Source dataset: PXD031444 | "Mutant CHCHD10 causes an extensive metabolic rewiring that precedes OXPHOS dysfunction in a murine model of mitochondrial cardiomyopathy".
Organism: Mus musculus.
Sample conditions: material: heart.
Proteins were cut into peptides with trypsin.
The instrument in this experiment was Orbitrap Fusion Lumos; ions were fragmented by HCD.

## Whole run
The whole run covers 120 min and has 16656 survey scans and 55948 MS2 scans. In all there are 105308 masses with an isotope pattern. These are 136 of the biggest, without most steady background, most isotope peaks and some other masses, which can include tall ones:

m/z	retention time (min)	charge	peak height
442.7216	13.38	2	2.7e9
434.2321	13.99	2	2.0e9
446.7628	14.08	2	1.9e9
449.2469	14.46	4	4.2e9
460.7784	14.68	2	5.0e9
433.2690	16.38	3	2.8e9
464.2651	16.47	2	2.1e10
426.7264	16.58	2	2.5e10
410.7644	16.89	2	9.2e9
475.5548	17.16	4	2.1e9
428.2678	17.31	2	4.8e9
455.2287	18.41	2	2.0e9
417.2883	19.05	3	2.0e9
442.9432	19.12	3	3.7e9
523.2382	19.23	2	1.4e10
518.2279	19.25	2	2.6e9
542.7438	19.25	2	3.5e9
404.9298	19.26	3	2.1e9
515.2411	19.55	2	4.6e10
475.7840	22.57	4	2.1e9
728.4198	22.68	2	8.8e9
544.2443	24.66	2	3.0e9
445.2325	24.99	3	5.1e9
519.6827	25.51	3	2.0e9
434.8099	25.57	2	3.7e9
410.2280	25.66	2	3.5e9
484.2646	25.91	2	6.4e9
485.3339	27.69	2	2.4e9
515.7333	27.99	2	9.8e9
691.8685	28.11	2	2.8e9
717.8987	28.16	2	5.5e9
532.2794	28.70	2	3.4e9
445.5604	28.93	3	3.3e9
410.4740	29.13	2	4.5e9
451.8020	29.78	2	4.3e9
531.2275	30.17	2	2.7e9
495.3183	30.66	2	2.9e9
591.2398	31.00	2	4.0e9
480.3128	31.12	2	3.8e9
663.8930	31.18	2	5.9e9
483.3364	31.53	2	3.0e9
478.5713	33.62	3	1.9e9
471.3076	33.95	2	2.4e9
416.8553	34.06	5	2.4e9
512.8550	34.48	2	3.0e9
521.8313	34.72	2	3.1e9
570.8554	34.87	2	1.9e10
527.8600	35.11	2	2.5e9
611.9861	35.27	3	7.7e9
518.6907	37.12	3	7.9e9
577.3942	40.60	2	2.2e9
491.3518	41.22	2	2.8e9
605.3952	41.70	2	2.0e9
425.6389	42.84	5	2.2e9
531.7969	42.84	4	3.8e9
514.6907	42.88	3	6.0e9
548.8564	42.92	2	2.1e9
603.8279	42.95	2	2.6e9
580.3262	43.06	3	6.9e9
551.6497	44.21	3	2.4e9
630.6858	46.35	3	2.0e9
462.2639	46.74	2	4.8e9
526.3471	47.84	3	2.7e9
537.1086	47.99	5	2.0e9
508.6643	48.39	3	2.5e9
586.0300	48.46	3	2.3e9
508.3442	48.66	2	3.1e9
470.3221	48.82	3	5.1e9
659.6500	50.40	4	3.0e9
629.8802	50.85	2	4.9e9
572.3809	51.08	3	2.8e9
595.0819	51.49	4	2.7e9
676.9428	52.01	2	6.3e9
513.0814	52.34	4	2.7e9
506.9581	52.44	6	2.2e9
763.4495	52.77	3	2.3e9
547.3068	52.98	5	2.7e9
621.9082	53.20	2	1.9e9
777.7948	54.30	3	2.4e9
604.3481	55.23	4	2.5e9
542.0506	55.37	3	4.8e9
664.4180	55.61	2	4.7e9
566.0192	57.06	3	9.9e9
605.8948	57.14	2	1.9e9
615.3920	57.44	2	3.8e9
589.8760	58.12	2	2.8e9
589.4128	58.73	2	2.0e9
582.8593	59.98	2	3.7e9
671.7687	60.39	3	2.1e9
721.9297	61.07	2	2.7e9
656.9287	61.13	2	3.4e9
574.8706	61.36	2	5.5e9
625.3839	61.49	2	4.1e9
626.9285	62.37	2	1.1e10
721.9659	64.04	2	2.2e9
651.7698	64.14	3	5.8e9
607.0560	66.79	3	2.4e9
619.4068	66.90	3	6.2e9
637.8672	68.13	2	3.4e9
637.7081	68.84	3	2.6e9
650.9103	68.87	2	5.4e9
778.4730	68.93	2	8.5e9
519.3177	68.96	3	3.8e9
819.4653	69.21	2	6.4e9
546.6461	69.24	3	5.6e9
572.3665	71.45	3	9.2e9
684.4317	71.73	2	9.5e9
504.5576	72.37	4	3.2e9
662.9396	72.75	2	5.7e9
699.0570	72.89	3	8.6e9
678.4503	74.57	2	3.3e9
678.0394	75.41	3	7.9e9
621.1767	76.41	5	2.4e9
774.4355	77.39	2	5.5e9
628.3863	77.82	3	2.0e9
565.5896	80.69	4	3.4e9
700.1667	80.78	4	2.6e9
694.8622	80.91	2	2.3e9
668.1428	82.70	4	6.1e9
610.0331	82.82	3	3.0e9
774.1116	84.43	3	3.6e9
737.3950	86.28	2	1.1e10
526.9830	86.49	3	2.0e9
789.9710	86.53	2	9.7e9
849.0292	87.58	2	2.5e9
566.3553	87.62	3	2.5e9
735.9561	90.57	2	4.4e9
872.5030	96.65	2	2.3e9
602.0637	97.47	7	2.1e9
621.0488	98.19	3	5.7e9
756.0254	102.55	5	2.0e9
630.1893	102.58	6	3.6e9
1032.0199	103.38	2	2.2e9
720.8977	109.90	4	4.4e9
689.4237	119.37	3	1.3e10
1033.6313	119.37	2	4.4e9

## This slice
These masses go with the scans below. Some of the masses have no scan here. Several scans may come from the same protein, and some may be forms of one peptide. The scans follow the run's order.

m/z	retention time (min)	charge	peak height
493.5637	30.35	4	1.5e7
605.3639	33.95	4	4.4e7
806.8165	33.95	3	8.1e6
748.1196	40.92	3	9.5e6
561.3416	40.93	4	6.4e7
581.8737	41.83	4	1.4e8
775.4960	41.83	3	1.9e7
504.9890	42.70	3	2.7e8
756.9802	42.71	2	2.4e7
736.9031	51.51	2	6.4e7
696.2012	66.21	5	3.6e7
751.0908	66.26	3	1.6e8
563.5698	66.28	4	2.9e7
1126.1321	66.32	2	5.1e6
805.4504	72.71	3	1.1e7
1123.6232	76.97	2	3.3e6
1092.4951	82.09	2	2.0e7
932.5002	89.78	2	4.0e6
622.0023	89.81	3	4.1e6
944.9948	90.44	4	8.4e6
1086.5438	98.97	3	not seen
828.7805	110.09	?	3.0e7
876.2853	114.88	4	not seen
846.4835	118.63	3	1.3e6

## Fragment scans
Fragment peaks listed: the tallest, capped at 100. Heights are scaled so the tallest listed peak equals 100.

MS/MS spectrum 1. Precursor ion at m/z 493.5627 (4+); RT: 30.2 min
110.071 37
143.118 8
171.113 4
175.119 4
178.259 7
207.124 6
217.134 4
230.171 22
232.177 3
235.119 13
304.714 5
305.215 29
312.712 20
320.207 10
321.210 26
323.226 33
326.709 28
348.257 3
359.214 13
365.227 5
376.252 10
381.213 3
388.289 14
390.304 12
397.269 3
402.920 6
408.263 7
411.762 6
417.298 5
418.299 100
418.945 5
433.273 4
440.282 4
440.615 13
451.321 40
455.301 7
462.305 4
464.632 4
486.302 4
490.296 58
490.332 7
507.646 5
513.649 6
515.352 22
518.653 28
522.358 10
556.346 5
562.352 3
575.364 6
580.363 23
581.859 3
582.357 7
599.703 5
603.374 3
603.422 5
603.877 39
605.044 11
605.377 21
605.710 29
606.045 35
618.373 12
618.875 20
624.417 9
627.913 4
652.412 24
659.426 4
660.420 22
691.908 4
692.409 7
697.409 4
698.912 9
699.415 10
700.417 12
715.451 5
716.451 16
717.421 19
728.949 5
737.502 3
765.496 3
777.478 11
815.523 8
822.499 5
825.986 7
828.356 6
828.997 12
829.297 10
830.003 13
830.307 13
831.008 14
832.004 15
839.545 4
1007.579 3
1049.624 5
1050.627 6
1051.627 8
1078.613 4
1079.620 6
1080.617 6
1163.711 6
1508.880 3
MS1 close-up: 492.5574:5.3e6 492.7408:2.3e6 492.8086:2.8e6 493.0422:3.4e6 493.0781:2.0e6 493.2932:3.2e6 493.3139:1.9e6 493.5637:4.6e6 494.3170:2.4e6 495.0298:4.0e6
Candidate sequences:
- (+304.21)-LPHLGK(+304.21)HEK(+304.21) - very strong
Protein: Creatine kinase B-type (Ckb, Q04447)
Ions assigned:
110.071 immonium H
143.118 internal-LG-CO
171.113 internal-LG
207.124 internal-PH-CO
235.119 internal-PH
305.215 cleaved tag
326.709 b3++
359.214 y3++
390.304 a1
402.920 y5+++
411.762 b5++
418.299 b1
418.945 b6+++
440.615 y6+++
451.321 y1
464.632 b7+++
486.302 y7+++
490.332 internal-GK(+304.21)
507.646 b8+++
515.352 b2
518.653 y8+++
562.352 y2-H2O
575.364 y4++
580.363 y2
603.877 y5++
624.417 a3
627.913 b6++
652.412 b3
660.420 y6++
699.415 y3-H2O
717.421 y3
728.949 y7++
737.502 a4
765.496 b4
777.478 y8++

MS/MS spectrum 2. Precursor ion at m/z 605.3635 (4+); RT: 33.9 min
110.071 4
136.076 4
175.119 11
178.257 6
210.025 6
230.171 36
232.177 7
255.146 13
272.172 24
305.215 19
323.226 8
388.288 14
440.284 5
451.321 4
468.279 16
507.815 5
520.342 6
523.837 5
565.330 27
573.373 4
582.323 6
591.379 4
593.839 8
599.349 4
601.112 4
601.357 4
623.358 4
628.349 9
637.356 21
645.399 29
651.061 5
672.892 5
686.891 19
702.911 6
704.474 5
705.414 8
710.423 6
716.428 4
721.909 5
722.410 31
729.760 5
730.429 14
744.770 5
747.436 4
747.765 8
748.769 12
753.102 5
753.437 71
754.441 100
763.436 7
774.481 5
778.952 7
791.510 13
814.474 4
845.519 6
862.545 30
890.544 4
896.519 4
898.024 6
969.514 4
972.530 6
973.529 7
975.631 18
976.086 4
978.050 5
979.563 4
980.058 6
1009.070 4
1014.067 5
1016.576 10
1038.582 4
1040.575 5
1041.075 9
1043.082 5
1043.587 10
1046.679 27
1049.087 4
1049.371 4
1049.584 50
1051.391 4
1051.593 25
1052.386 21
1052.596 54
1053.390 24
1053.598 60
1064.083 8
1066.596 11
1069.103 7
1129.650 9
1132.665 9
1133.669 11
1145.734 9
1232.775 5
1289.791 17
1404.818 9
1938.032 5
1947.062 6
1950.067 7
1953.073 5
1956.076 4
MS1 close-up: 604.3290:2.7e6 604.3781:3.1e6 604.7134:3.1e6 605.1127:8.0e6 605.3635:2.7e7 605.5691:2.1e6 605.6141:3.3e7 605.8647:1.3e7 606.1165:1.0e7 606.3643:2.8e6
Candidate sequences:
- (+304.21)-YNK(+304.21)DGSVAIASK(+304.21)PR - very strong
Protein: Succinyl-CoA:3-ketoacid coenzyme A transferase 1, mitochondrial (Oxct1, Q9D0K2)
Ions assigned:
136.076 immonium Y
175.119 y1
255.146 y2-NH3
272.172 y2
305.215 cleaved tag
440.284 a1
468.279 b1
507.815 b3++
523.837 y7++
565.330 b4++
573.373 y8++
582.323 b2
591.379 internal-ASK(+304.21)
593.839 b5++
601.112 parent-NH3++++
601.357 parent-NH3++++ isotope
628.349 b6-H2O++
637.356 b6++
645.399 y10++
651.061 y13+++
686.891 b7++
702.911 y11++
704.474 y3
716.428 b12+++
722.410 b8++
774.481 y4-NH3
778.952 b9++
791.510 y4
814.474 b10++
845.519 y5-NH3
862.545 y5
975.631 y6
976.086 y13++
1129.650 b4
1145.734 y8
1232.775 y9
1289.791 y10
1404.818 y11

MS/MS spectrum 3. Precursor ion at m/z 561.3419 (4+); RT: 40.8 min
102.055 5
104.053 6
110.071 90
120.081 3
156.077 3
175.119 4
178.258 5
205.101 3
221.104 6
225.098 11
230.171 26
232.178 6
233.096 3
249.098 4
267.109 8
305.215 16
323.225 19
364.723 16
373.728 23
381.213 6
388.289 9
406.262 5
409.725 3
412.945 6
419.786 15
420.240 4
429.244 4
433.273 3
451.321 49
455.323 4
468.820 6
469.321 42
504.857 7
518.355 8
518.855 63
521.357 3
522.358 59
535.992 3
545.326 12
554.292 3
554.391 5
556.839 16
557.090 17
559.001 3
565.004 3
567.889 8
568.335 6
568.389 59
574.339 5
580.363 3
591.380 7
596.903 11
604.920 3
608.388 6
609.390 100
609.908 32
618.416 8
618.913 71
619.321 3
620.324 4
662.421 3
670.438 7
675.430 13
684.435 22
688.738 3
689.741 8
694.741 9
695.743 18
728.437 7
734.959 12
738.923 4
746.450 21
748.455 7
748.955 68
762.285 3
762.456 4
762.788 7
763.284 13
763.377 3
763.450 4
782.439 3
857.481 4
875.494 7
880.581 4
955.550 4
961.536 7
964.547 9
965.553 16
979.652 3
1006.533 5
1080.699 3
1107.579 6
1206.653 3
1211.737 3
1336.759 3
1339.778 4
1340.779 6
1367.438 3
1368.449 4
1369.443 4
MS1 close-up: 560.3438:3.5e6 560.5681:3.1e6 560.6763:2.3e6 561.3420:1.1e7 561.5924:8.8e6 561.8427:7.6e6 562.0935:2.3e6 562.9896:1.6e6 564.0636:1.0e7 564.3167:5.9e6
Candidate sequences:
- (+304.21)-TK(+304.21)VVVTMEHSAK(+304.21) - very strong
Protein: Succinyl-CoA:3-ketoacid coenzyme A transferase 1, mitochondrial (Oxct1, Q9D0K2)
Ions assigned:
102.055 immonium E
104.053 immonium M
110.071 immonium H
205.101 internal-TM-CO
225.098 internal-HS
233.096 internal-TM
249.098 internal-EH-H2O
267.109 internal-EH
305.215 cleaved tag
364.723 y4-H2O++
373.728 y4++
406.262 b1
419.786 b2++
429.244 y5-H2O++
451.321 y1
469.321 b3++
518.855 b4++
522.358 y2
545.326 b9+++
554.292 y7++
556.839 parent-H2O++++
557.090 parent-NH3++++
568.389 b5++
574.339 b10+++
591.380 y3-H2O
609.390 y3
609.908 b6-H2O++
618.913 b6++
675.430 b7-H2O++
684.435 b7++
728.437 y4-H2O
746.450 y4
748.955 b8++
857.481 y5-H2O
875.494 y5
1006.533 y6
1107.579 y7
1206.653 y8

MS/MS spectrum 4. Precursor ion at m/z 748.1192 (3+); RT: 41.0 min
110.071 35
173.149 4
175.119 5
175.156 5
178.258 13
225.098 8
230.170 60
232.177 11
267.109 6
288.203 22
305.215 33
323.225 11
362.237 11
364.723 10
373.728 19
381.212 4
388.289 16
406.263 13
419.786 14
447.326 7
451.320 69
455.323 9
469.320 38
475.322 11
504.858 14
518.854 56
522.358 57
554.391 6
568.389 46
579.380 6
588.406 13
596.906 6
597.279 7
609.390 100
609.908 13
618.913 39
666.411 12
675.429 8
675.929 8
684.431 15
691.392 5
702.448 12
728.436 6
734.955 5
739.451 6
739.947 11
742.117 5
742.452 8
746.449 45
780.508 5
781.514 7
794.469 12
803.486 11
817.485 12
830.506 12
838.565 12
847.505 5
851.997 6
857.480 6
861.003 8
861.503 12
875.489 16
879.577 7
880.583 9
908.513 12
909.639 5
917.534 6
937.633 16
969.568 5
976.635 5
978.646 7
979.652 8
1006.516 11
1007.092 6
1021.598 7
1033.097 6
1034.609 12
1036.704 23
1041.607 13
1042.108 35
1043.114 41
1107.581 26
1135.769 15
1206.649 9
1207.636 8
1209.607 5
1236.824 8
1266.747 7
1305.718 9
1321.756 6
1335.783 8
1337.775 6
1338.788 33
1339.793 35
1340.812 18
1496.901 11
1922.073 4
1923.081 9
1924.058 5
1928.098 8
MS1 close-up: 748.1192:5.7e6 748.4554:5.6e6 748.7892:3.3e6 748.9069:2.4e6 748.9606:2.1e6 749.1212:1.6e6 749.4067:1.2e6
Same neutral mass as scan 3, in a different charge state and at about the same time. Shared peaks include scan 3's y1, y2, y3, y4, y4++, y5, y7 and y8.
Candidate sequences:
- (+304.21)-TK(+304.21)VVVTMEHSAK(+304.21) - very strong
Protein: Succinyl-CoA:3-ketoacid coenzyme A transferase 1, mitochondrial (Oxct1, Q9D0K2)
Ions assigned:
110.071 immonium H
225.098 internal-HS
267.109 internal-EH
305.215 cleaved tag
364.723 y4-H2O++
373.728 y4++
406.263 b1
419.786 b2++
451.320 y1
469.320 b3++
518.854 b4++
522.358 y2
568.389 b5++
609.390 y3
609.908 b6-H2O++
618.913 b6++
675.429 b7-H2O++
675.929 b7-H2O++ isotope
684.431 b7++
728.436 y4-H2O
739.947 b8-H2O++
742.117 parent-H2O+++
742.452 parent-H2O+++ isotope
746.449 y4
817.485 b9++
838.565 b2
851.997 b10-H2O++
857.480 y5-H2O
861.003 b10++
861.503 b10++ isotope
875.489 y5
909.639 a3
937.633 b3
1036.704 b4
1107.581 y7
1135.769 b5
1206.649 y8
1236.824 b6
1305.718 y9
1496.901 b8
Likely also present: (+304.21)-GLLNGASQK(+304.21)/2 at m/z 748.46, with b2 475.322, y2 579.380, b3 588.406, y3 666.411, b4 702.448, y5 794.469, b6 830.506, y6 908.513, b7 917.534, y7 1021.598

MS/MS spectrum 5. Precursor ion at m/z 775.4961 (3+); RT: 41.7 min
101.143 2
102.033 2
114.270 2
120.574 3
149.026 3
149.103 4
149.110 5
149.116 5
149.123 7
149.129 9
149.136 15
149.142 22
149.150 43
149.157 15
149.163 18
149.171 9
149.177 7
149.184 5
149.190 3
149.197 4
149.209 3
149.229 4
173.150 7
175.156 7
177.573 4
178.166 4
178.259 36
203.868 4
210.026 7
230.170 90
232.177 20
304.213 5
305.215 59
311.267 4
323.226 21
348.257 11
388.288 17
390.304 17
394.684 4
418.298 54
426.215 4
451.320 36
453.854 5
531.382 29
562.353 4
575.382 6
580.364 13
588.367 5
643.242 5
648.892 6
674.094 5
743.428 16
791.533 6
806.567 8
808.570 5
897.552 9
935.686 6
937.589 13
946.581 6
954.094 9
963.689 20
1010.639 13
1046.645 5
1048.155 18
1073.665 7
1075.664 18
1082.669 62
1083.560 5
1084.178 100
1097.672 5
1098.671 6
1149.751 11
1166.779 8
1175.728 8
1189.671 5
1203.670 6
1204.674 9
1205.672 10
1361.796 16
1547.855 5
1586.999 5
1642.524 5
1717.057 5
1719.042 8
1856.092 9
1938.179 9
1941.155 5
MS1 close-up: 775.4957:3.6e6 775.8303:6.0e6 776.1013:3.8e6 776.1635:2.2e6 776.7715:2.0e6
Candidate sequences:
- (+304.21)-LIK(+304.21)GEK(+304.21)YEK(+304.21) - very strong
Protein: Succinyl-CoA:3-ketoacid coenzyme A transferase 1, mitochondrial (Oxct1, Q9D0K2)
Ions assigned:
305.215 cleaved tag
390.304 a1
418.298 b1
451.320 y1
531.382 b2
562.353 y2-H2O
575.382 b5++
580.364 y2
588.367 y4++
743.428 y3
791.533 b6++
897.552 y7++
935.686 a3
937.589 b8++
954.094 y8++
963.689 b3
1149.751 b5
1175.728 y4
1361.796 y6

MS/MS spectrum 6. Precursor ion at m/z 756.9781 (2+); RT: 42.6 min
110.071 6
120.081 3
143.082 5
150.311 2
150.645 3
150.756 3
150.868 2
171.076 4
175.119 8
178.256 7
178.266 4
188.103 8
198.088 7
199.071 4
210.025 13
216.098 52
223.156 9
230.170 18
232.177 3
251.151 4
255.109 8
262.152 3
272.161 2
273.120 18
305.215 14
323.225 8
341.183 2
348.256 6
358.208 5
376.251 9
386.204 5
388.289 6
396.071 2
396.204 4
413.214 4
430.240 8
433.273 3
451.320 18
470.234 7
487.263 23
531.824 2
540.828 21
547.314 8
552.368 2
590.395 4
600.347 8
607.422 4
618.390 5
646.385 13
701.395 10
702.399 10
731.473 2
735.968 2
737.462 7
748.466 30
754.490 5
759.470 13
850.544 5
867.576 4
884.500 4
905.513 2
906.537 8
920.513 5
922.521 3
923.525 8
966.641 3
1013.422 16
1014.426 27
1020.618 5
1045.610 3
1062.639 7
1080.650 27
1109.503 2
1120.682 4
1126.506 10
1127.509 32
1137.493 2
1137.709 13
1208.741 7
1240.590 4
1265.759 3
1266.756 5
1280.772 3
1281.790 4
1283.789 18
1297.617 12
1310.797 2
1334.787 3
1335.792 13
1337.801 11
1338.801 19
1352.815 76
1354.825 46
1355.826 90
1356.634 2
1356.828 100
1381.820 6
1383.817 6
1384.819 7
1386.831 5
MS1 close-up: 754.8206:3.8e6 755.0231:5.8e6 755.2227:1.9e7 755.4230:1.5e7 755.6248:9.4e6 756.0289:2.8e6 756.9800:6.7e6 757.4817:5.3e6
Candidate sequences:
- (+304.21)-AGNVIFRK(+304.21) - very strong
Protein: Succinyl-CoA:3-ketoacid coenzyme A transferase 1, mitochondrial (Oxct1, Q9D0K2)
Ions assigned:
120.081 immonium F
305.215 cleaved tag
348.256 a1
376.251 b1
433.273 b2
451.320 y1
531.824 b7++
547.314 b3
590.395 y2-NH3
607.422 y2
618.390 a4
646.385 b4
731.473 a5
737.462 y3-NH3
748.466 parent-NH3++
754.490 y3
759.470 b5
850.544 y4-NH3
867.576 y4
906.537 b6
966.641 y5
1045.610 b7-NH3
1062.639 b7
1120.682 y7-NH3
1137.709 y7

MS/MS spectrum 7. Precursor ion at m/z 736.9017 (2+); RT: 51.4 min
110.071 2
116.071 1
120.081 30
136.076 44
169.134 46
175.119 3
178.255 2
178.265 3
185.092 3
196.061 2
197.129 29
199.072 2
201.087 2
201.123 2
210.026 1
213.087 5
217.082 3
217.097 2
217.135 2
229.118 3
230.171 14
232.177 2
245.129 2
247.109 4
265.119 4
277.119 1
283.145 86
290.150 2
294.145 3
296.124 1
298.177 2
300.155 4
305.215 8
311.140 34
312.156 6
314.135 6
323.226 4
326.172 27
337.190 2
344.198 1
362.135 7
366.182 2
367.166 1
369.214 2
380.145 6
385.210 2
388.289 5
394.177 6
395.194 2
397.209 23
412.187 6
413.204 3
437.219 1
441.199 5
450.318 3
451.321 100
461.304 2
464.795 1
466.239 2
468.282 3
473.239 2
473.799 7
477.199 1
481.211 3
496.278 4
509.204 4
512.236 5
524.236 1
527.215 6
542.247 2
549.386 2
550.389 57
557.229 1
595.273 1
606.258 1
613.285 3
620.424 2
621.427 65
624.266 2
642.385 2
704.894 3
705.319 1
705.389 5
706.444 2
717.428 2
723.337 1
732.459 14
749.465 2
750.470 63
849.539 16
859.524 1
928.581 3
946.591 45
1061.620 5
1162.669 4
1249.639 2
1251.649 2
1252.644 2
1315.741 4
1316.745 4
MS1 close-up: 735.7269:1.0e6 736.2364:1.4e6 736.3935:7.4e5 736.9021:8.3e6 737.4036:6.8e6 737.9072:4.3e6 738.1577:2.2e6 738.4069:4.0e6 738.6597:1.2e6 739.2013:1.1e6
Candidate sequences:
- FYTDPVEAVK(+304.21) - very strong
Protein: Succinyl-CoA:3-ketoacid coenzyme A transferase 1, mitochondrial (Oxct1, Q9D0K2)
Ions assigned:
120.081 immonium F
136.076 immonium Y
169.134 internal-PV-CO
185.092 internal-DP-CO
197.129 internal-PV
199.072 internal-TD-H2O
201.087 internal-EA
201.123 internal-VE-CO
213.087 internal-DP
217.082 internal-TD
229.118 internal-VE
247.109 internal-YT-H2O
265.119 internal-YT
283.145 a2
296.124 internal-TDP-H2O
300.155 internal-VEA
305.215 cleaved tag
311.140 b2
312.156 internal-DPV
314.135 internal-TDP
326.172 internal-PVE
362.135 internal-YTD-H2O
380.145 internal-YTD
394.177 b3-H2O
397.209 internal-PVEA
412.187 b3
413.204 internal-TDPV
441.199 internal-DPVE
451.321 y1
464.795 y6-H2O++
473.799 y6++
477.199 internal-YTDP
496.278 internal-PVEAV
509.204 b4-H2O
527.215 b4
550.389 y2
606.258 b5-H2O
621.427 y3
624.266 b5
705.319 b6-H2O
723.337 b6
732.459 y4-H2O
750.470 y4
849.539 y5
928.581 y6-H2O
946.591 y6
1061.620 y7
1162.669 y8

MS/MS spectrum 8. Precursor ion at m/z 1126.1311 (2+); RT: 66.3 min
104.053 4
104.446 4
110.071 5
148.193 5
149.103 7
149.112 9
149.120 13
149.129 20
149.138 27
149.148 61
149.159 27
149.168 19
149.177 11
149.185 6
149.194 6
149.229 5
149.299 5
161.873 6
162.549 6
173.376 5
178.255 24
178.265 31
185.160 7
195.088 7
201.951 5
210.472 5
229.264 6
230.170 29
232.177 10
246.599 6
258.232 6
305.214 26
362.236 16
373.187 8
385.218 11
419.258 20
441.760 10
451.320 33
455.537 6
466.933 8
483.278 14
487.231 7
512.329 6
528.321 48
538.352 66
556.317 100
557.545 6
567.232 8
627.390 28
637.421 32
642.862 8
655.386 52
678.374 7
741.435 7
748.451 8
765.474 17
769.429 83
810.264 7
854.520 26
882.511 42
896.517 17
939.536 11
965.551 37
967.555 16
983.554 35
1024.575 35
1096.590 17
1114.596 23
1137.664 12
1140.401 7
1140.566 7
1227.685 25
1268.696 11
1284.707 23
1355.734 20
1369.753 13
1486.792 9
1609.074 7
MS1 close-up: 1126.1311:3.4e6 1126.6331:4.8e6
Candidate sequences:
- (+304.21)-GGHVNLTMLGAMQVSK(+304.21) - very strong
Protein: Succinyl-CoA:3-ketoacid coenzyme A transferase 1, mitochondrial (Oxct1, Q9D0K2)
Ions assigned:
104.053 immonium M
110.071 immonium H
195.088 internal-GH
305.214 cleaved tag
362.236 b1
419.258 b2
451.320 y1
528.321 a3
538.352 y2
556.317 b3
627.390 a4
637.421 y3
642.862 b10++
655.386 b4
678.374 b11++
741.435 a5
748.451 y4-NH3
765.474 y4
769.429 b5
854.520 a6
882.511 b6
896.517 y5
965.551 b7-H2O
967.555 y6
983.554 b7
1024.575 y7
1096.590 b8-H2O
1114.596 b8
1137.664 y8
1227.685 b9
1268.696 y9
1284.707 b10
1355.734 b11
1369.753 y10
1486.792 b12

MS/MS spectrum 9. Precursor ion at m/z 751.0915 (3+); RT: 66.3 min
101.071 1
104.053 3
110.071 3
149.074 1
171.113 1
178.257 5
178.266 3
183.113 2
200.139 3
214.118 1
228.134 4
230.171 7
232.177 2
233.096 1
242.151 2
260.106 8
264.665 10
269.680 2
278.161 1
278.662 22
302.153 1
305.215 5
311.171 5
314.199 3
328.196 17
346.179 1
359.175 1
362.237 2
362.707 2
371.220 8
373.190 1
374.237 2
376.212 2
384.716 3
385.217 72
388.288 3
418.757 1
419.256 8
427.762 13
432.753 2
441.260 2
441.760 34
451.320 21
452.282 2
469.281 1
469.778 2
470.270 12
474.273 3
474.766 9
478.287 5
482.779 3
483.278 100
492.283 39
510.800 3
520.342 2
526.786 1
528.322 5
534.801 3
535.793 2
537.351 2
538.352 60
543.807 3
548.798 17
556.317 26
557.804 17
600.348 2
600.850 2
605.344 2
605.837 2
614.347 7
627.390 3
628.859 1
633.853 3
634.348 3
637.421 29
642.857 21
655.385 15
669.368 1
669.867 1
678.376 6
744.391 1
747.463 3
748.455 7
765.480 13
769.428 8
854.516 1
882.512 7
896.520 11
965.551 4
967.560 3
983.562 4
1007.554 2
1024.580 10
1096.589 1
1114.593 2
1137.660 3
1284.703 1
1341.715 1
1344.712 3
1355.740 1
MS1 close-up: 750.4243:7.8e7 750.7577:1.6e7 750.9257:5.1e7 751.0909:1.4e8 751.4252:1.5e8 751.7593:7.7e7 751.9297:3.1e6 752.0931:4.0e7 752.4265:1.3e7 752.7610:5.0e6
The same neutral mass as scan 8, at another charge and at about the same time. Shared peaks include scan 8's y1, y2, y3, y4, y5, y6, y7 and y8.
Candidate sequences:
- (+304.21)-GGHVNLTMLGAMQVSK(+304.21) - very strong
Protein: Succinyl-CoA:3-ketoacid coenzyme A transferase 1, mitochondrial (Oxct1, Q9D0K2)
Ions assigned:
101.071 immonium Q
104.053 immonium M
110.071 immonium H
171.113 internal-LG
200.139 internal-NL-CO
214.118 internal-VN
228.134 internal-NL
233.096 internal-TM
242.151 internal-LGA
260.106 internal-MQ
269.680 y2++
278.662 b3++
302.153 internal-MLG
305.215 cleaved tag
328.196 b4++
346.179 internal-LTM
359.175 internal-MQV
362.237 b1
373.190 internal-MLGA
374.237 y4-H2O++
376.212 b5-H2O++
385.217 b5++
419.256 b2
432.753 b6-H2O++
441.760 b6++
451.320 y1
483.278 b7-H2O++
492.283 b7++
520.342 y2-H2O
528.322 a3
538.352 y2
548.798 b8-H2O++
556.317 b3
557.804 b8++
605.344 b9-H2O++
605.837 b9-NH3++
614.347 b9++
627.390 a4
633.853 b10-H2O++
634.348 b10-NH3++
637.421 y3
642.857 b10++
655.385 b4
669.368 b11-H2O++
669.867 b11-NH3++
678.376 b11++
747.463 y4-H2O
748.455 y4-NH3
765.480 y4
769.428 b5
854.516 a6
882.512 b6
896.520 y5
965.551 b7-H2O
967.560 y6
983.562 b7
1007.554 y7-NH3
1024.580 y7
1096.589 b8-H2O
1114.593 b8
1137.660 y8
1284.703 b10
1355.740 b11

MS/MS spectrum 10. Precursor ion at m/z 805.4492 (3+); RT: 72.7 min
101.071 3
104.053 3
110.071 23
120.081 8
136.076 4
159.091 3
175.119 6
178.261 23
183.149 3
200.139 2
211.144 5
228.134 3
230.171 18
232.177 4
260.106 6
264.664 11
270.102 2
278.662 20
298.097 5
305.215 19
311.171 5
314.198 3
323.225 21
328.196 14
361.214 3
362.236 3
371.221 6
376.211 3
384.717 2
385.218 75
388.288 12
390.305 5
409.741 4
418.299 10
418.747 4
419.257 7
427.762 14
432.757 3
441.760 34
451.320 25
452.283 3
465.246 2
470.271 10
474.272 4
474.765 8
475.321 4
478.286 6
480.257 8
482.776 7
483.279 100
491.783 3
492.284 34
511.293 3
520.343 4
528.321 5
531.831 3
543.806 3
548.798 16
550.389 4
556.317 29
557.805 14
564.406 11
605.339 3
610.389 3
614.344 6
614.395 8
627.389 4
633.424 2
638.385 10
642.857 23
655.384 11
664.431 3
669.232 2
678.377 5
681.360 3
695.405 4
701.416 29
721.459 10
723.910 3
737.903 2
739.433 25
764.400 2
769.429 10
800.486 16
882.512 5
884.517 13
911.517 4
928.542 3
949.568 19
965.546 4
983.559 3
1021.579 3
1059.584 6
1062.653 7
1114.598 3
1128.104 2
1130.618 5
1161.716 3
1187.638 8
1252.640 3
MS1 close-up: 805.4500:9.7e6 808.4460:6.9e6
Against scan 9, this peptide measures about 163.07 Da heavier. The peaks in common include scan 9's b6++, b7, b7++, b8, b8++, b9++, b10++ and b11++. Shifted by that mass: scan 9's y2 to 701.416 (y3 here), y3 to 800.486 (y4 here), y4 to 928.542 (y5 here), y5 to 1059.584 (y6 here), y6 to 1130.618 (y7 here).
Candidate sequences:
- (+304.21)-GGHVNLTMLGAMQVSK(+304.21)Y - very strong
Protein: Succinyl-CoA:3-ketoacid coenzyme A transferase 1, mitochondrial (Oxct1, Q9D0K2)
Ions assigned:
101.071 immonium Q
104.053 immonium M
110.071 immonium H
136.076 immonium Y
200.139 internal-NL-CO
228.134 internal-NL
260.106 internal-MQ
278.662 b3++
305.215 cleaved tag
328.196 b4++
362.236 b1
376.211 b5-H2O++
385.218 b5++
419.257 b2
432.757 b6-H2O++
441.760 b6++
483.279 b7-H2O++
492.284 b7++
520.343 internal-SK(+304.21)
528.321 a3
548.798 b8-H2O++
556.317 b3
557.805 b8++
605.339 b9-H2O++
614.344 b9++
627.389 a4
642.857 b10++
655.384 b4
678.377 b11++
701.416 y3
769.429 b5
800.486 y4
882.512 b6
911.517 y5-NH3
928.542 y5
965.546 b7-H2O
983.559 b7
1059.584 y6
1114.598 b8
1130.618 y7
1187.638 y8

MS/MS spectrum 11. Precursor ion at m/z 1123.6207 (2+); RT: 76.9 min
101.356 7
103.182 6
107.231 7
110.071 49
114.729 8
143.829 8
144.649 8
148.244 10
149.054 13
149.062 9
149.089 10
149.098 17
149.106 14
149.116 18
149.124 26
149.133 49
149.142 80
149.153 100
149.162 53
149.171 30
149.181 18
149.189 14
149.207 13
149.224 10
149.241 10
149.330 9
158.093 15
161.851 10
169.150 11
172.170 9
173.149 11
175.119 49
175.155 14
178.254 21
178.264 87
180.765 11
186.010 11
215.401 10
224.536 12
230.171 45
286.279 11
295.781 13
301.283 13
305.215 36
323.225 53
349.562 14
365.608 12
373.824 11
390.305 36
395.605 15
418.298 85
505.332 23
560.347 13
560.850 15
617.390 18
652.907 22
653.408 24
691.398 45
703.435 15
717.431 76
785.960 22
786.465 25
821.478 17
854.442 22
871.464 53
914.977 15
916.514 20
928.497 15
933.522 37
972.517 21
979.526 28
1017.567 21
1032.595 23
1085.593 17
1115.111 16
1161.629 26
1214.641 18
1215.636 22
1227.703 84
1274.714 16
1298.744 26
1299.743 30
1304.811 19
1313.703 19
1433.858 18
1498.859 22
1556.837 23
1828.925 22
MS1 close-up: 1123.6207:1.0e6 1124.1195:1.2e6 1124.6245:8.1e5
Candidate sequences:
- (+304.21)-LSGELEVELTPQGTLAER - very strong
Protein: Succinyl-CoA:3-ketoacid coenzyme A transferase 1, mitochondrial (Oxct1, Q9D0K2)
Ions assigned:
158.093 y1-NH3
175.119 y1
305.215 cleaved tag
390.305 a1
418.298 b1
505.332 b2
691.398 b4
786.465 b5-H2O
854.442 y8-NH3
871.464 y8
914.977 y17++
933.522 b6
972.517 y9
1032.595 b7
1085.593 y10
1115.111 parent-NH3++
1161.629 b8
1214.641 y11
1215.636 y11 isotope
1274.714 b9
1313.703 y12
1828.925 y17

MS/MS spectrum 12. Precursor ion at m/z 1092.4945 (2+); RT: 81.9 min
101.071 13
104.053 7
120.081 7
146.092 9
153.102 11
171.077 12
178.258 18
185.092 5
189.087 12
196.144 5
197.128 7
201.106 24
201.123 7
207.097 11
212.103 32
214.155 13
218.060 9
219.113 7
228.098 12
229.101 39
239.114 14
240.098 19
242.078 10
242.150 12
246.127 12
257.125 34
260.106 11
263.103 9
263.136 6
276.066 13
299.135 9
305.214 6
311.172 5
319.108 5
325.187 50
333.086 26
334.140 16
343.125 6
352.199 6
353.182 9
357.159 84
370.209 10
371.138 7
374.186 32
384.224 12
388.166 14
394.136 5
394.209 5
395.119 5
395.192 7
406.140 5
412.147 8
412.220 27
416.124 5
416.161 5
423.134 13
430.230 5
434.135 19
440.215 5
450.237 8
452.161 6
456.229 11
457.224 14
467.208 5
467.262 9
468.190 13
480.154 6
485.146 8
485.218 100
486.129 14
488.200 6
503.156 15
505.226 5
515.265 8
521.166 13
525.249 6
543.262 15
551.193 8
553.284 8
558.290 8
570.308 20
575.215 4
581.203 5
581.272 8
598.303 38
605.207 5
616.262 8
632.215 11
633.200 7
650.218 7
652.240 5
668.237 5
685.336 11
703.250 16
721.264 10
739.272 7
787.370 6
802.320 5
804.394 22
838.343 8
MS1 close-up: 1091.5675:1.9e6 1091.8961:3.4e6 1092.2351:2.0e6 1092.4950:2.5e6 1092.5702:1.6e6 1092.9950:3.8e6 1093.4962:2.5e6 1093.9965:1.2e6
Candidate sequences:
- STGC(+57.02)DFAVSPNLMPMQQIST - strong
Protein: Succinyl-CoA:3-ketoacid coenzyme A transferase 1, mitochondrial (Oxct1, Q9D0K2)
Ions assigned:
101.071 immonium Q
104.053 immonium M
120.081 immonium F
171.077 b2-H2O
189.087 b2
207.097 y2
228.098 b3-H2O
406.140 b4
430.230 y4-H2O
503.156 b5-H2O
521.166 b5
558.290 y5-H2O
650.218 b6-H2O
668.237 b6
721.264 b7-H2O
739.272 b7
787.370 y7-NH3
804.394 y7
838.343 b8

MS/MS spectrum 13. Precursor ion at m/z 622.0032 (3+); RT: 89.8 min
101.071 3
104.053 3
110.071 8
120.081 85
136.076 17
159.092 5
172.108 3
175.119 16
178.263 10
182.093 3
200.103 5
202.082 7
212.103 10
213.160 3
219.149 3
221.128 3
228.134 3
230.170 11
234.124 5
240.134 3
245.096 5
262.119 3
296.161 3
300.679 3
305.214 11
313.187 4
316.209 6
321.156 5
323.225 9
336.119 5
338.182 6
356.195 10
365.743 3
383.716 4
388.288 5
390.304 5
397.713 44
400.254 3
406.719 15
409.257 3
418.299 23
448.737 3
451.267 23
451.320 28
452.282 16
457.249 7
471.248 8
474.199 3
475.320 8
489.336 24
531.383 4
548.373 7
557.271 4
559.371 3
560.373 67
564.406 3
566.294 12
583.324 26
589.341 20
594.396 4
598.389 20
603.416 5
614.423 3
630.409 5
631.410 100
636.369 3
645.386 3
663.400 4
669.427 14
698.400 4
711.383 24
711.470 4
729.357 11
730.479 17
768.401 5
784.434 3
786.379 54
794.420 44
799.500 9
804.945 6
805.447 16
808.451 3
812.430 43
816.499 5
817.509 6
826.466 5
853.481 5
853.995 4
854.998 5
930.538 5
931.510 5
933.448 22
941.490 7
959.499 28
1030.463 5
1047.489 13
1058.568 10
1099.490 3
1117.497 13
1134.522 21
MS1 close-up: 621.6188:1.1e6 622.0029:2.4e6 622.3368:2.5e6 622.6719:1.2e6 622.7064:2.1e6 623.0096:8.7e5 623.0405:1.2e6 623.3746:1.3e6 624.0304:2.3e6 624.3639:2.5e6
Candidate sequences:
- (+304.21)-LAAAVSNFGYDLYR - very strong
Protein: Pigment epithelium-derived factor (Serpinf1, P97298)
Ions assigned:
120.081 immonium F
136.076 immonium Y
175.119 y1
202.082 internal-SN
234.124 internal-NF-CO
262.119 internal-NF
305.214 cleaved tag
313.187 internal-AAAV
321.156 y2-NH3
336.119 internal-GYD
338.182 y2
390.304 a1
418.299 b1
451.267 y3
489.336 b2
560.373 b3
566.294 y4
603.416 a4
631.410 b4
729.357 y5
730.479 b5
786.379 y6
799.500 b6-H2O
817.509 b6
933.448 y7
1030.463 y8-NH3
1047.489 y8
1117.497 y9-NH3
1134.522 y9

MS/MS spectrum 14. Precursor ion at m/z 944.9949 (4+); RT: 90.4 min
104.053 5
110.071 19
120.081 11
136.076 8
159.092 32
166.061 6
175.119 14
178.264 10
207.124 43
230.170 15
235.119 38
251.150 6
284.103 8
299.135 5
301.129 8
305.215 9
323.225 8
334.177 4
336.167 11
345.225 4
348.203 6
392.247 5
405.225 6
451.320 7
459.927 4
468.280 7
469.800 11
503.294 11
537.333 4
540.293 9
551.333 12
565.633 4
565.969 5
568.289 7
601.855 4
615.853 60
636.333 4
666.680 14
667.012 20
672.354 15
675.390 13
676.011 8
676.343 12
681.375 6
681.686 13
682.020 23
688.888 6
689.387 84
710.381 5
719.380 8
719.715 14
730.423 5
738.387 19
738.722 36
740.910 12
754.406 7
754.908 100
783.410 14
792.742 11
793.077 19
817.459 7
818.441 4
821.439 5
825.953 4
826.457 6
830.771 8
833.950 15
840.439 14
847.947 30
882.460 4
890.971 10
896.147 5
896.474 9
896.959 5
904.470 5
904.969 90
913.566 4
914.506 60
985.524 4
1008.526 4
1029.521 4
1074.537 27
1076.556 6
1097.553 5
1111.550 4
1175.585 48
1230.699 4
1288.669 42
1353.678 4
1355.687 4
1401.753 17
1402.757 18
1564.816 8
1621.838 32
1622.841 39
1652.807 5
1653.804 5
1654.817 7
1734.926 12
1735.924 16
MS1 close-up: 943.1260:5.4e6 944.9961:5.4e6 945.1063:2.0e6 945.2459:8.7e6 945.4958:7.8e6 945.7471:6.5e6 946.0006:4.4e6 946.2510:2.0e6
Candidate sequences:
- (+304.21)-SK(+304.21)NYEFMWNPHLGYILTC(+57.02)PSNLGTGLR - very strong
Protein: Creatine kinase B-type (Ckb, Q04447)
Ions assigned:
104.053 immonium M
110.071 immonium H
120.081 immonium F
136.076 immonium Y
159.092 immonium W
175.119 y1
207.124 internal-PH-CO
235.119 internal-PH
251.150 internal-HL
299.135 internal-PSN
301.129 internal-WN
305.215 cleaved tag
334.177 internal-LGY
345.225 y3
348.203 internal-PHL
392.247 b1
405.225 internal-PHLG
469.800 b3++
503.294 y5
551.333 b4++
568.289 internal-PHLGY
615.853 b5++
681.375 internal-PHLGYI
681.686 b11+++
682.020 b11+++ isotope
689.387 b6++
719.380 b12+++
719.715 b12+++ isotope
730.423 y7
738.387 b13+++
738.722 b13+++ isotope
754.908 b7++
792.742 b14+++
793.077 b14+++ isotope
817.459 y8
847.947 b8++
904.969 b9++
914.506 y9
1074.537 y10
1175.585 y11
1230.699 b5
1288.669 y12
1401.753 y13
1402.757 y13 isotope
1564.816 y14
1621.838 y15
1622.841 y15 isotope
1734.926 y16
1735.924 y16 isotope

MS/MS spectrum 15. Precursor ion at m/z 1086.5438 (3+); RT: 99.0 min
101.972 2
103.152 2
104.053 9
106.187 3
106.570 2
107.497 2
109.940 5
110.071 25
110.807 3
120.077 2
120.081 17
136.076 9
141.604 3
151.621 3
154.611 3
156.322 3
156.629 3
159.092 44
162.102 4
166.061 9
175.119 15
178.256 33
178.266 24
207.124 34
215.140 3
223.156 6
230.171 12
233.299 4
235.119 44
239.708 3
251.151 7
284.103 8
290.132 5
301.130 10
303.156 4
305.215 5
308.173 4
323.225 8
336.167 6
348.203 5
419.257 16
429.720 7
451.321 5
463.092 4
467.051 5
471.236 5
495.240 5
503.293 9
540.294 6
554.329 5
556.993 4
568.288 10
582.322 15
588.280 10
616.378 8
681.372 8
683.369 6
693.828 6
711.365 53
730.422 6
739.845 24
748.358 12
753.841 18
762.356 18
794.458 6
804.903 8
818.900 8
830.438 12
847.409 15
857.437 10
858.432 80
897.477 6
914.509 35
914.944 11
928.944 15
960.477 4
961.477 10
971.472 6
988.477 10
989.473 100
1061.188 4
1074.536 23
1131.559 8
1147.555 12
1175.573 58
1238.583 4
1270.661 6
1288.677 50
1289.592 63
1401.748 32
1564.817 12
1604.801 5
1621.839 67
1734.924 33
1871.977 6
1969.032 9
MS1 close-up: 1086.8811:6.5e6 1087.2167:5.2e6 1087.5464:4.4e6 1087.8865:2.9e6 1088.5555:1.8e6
Against scan 14, this peptide measures about 519.34 Da lighter. The peaks in common include that scan's y7, y9, y10, y12, y13, y14, y15 and y16. Shifted by that mass: that scan's b5 to 711.365 (b3 here).
Candidate sequences:
- (+304.21)-NYEFMWNPHLGYILTC(+57.02)PSNLGTGLR - very strong
Protein: Creatine kinase B-type (Ckb, Q04447)
Ions assigned:
104.053 immonium M
110.071 immonium H
120.081 immonium F
136.076 immonium Y
159.092 immonium W
175.119 y1
207.124 internal-PH-CO
215.140 internal-LT
223.156 internal-HL-CO
235.119 internal-PH
251.151 internal-HL
301.130 internal-WN
305.215 cleaved tag
308.173 internal-HLG
348.203 internal-PHL
419.257 b1
471.236 internal-HLGY
503.293 y5
554.329 a2
568.288 internal-PHLGY
582.322 b2
616.378 y6
681.372 internal-PHLGYI
683.369 a3
711.365 b3
730.422 y7
753.841 b9-NH3++
762.356 b9++
818.900 b10++
830.438 a4
847.409 b11++
858.432 b4
897.477 y9-NH3
914.509 y9
928.944 b12++
961.477 a5
971.472 b5-H2O
989.473 b5
1074.536 y10
1270.661 y12-H2O
1288.677 y12
1289.592 b7
1401.748 y13
1564.817 y14
1604.801 y15-NH3
1621.839 y15
1734.924 y16
1871.977 y17
1969.032 y18

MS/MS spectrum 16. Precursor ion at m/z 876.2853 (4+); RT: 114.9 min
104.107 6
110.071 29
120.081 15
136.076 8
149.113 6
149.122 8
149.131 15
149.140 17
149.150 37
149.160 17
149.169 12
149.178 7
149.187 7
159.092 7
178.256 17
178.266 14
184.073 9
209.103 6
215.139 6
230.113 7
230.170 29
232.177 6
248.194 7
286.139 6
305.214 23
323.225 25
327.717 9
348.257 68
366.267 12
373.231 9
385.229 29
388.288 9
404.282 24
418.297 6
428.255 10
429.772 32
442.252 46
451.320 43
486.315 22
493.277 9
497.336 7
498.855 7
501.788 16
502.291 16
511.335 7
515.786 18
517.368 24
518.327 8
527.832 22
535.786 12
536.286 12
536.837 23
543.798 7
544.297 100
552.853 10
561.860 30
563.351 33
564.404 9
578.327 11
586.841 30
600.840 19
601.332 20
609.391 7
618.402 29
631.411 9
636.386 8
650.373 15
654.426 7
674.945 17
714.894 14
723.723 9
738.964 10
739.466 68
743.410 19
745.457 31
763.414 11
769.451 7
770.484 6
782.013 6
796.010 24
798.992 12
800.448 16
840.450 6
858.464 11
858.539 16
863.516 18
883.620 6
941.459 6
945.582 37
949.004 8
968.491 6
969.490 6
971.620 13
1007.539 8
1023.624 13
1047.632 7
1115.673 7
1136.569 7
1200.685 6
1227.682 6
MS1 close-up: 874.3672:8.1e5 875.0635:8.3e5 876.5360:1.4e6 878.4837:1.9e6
Candidate sequences:
- (+304.21)-K(+304.21)NGLTLIELWEGLTVDDIK(+304.21)K(+304.21) - very strong
Protein: Succinyl-CoA:3-ketoacid coenzyme A transferase 1, mitochondrial (Oxct1, Q9D0K2)
Ions assigned:
159.092 immonium W
305.214 cleaved tag
451.320 y1
498.855 y3++
511.335 b4++
552.853 b5-H2O++
561.860 b5++
609.391 b6-H2O++
618.402 b6++
674.945 b7++
739.466 b8++
770.484 y8++
796.010 b9++
798.992 y9++
863.516 y10++
883.620 y2

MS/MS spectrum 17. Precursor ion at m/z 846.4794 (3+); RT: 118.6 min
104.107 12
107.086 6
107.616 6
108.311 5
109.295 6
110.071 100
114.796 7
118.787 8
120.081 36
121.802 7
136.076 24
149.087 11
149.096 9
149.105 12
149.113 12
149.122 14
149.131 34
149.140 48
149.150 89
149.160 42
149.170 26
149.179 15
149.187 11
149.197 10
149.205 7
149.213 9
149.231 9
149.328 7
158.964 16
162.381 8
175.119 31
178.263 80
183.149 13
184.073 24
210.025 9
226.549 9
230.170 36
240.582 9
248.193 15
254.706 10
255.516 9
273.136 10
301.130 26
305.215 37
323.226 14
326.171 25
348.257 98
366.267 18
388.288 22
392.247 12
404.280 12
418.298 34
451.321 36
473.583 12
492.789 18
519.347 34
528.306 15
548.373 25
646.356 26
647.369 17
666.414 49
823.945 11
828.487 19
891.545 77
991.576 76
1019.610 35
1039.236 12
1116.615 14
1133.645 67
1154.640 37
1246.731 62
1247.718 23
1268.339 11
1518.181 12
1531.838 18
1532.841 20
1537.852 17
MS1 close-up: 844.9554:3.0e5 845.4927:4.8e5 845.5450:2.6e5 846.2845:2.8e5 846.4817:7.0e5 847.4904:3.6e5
Candidate sequences:
- (+304.21)-LTFPLDYHLNQPFLFVLR - moderate
- (+304.21)-LTFPLDYHLNQPFIFVLR - very weak
Protein: Pigment epithelium-derived factor (Serpinf1, P97298)
Ions assigned for the leading candidate:
110.071 immonium H
120.081 immonium F
136.076 immonium Y
175.119 y1
305.215 cleaved tag
326.171 internal-PLD
418.298 b1
519.347 b2
646.356 b8++
666.414 b3
823.945 b11++
891.545 y7
991.576 b6
1019.610 y8
1116.615 y9-NH3
1133.645 y9
1154.640 b7
1246.731 y10

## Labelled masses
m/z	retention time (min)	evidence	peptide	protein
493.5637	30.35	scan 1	(+304.21)-LPHLGK(+304.21)HEK(+304.21)	Ckb
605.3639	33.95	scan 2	(+304.21)-YNK(+304.21)DGSVAIASK(+304.21)PR	Oxct1
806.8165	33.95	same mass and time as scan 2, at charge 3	(+304.21)-YNK(+304.21)DGSVAIASK(+304.21)PR	Oxct1
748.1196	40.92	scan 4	(+304.21)-TK(+304.21)VVVTMEHSAK(+304.21)	Oxct1
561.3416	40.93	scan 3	(+304.21)-TK(+304.21)VVVTMEHSAK(+304.21)	Oxct1
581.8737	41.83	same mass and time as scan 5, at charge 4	(+304.21)-LIK(+304.21)GEK(+304.21)YEK(+304.21)	Oxct1
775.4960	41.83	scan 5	(+304.21)-LIK(+304.21)GEK(+304.21)YEK(+304.21)	Oxct1
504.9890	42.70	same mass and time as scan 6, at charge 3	(+304.21)-AGNVIFRK(+304.21)	Oxct1
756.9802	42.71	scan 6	(+304.21)-AGNVIFRK(+304.21)	Oxct1
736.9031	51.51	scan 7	FYTDPVEAVK(+304.21)	Oxct1
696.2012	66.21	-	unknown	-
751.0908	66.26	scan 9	(+304.21)-GGHVNLTMLGAMQVSK(+304.21)	Oxct1
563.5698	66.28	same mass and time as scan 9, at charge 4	(+304.21)-GGHVNLTMLGAMQVSK(+304.21)	Oxct1
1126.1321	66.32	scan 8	(+304.21)-GGHVNLTMLGAMQVSK(+304.21)	Oxct1
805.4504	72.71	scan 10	(+304.21)-GGHVNLTMLGAMQVSK(+304.21)Y	Oxct1
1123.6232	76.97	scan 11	(+304.21)-LSGELEVELTPQGTLAER	Oxct1
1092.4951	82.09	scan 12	STGC(+57.02)DFAVSPNLMPMQQIST	Oxct1
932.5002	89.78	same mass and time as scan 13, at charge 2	(+304.21)-LAAAVSNFGYDLYR	Serpinf1
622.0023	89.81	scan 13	(+304.21)-LAAAVSNFGYDLYR	Serpinf1
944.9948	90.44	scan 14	(+304.21)-SK(+304.21)NYEFMWNPHLGYILTC(+57.02)PSNLGTGLR	Ckb
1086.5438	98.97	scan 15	(+304.21)-NYEFMWNPHLGYILTC(+57.02)PSNLGTGLR	Ckb
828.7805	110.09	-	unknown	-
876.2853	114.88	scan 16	(+304.21)-K(+304.21)NGLTLIELWEGLTVDDIK(+304.21)K(+304.21)	Oxct1
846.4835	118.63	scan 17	(+304.21)-LTFPLDYHLNQPFLFVLR (I or L uncertain)	Serpinf1

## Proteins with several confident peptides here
- Scans 1, 14 and 15: 3 peptides of Creatine kinase B-type (Ckb, Q04447). These scans cover residues 266-292 and 299-307 of its 381 residues.
- Scans 2, 3, 4, 5, 6, 7, 8, 9, 10, 11, 12 and 16: 10 peptides of Succinyl-CoA:3-ketoacid coenzyme A transferase 1, mitochondrial (Oxct1, Q9D0K2). These scans cover residues 42-51, 127-144, 174-187, 218-225, 269-277, 391-407, 435-446 and 481-520 of its 520 residues.
- Scans 13 and 17: 2 peptides of Pigment epithelium-derived factor (Serpinf1, P97298). These scans cover residues 53-66 and 381-398 of its 417 residues.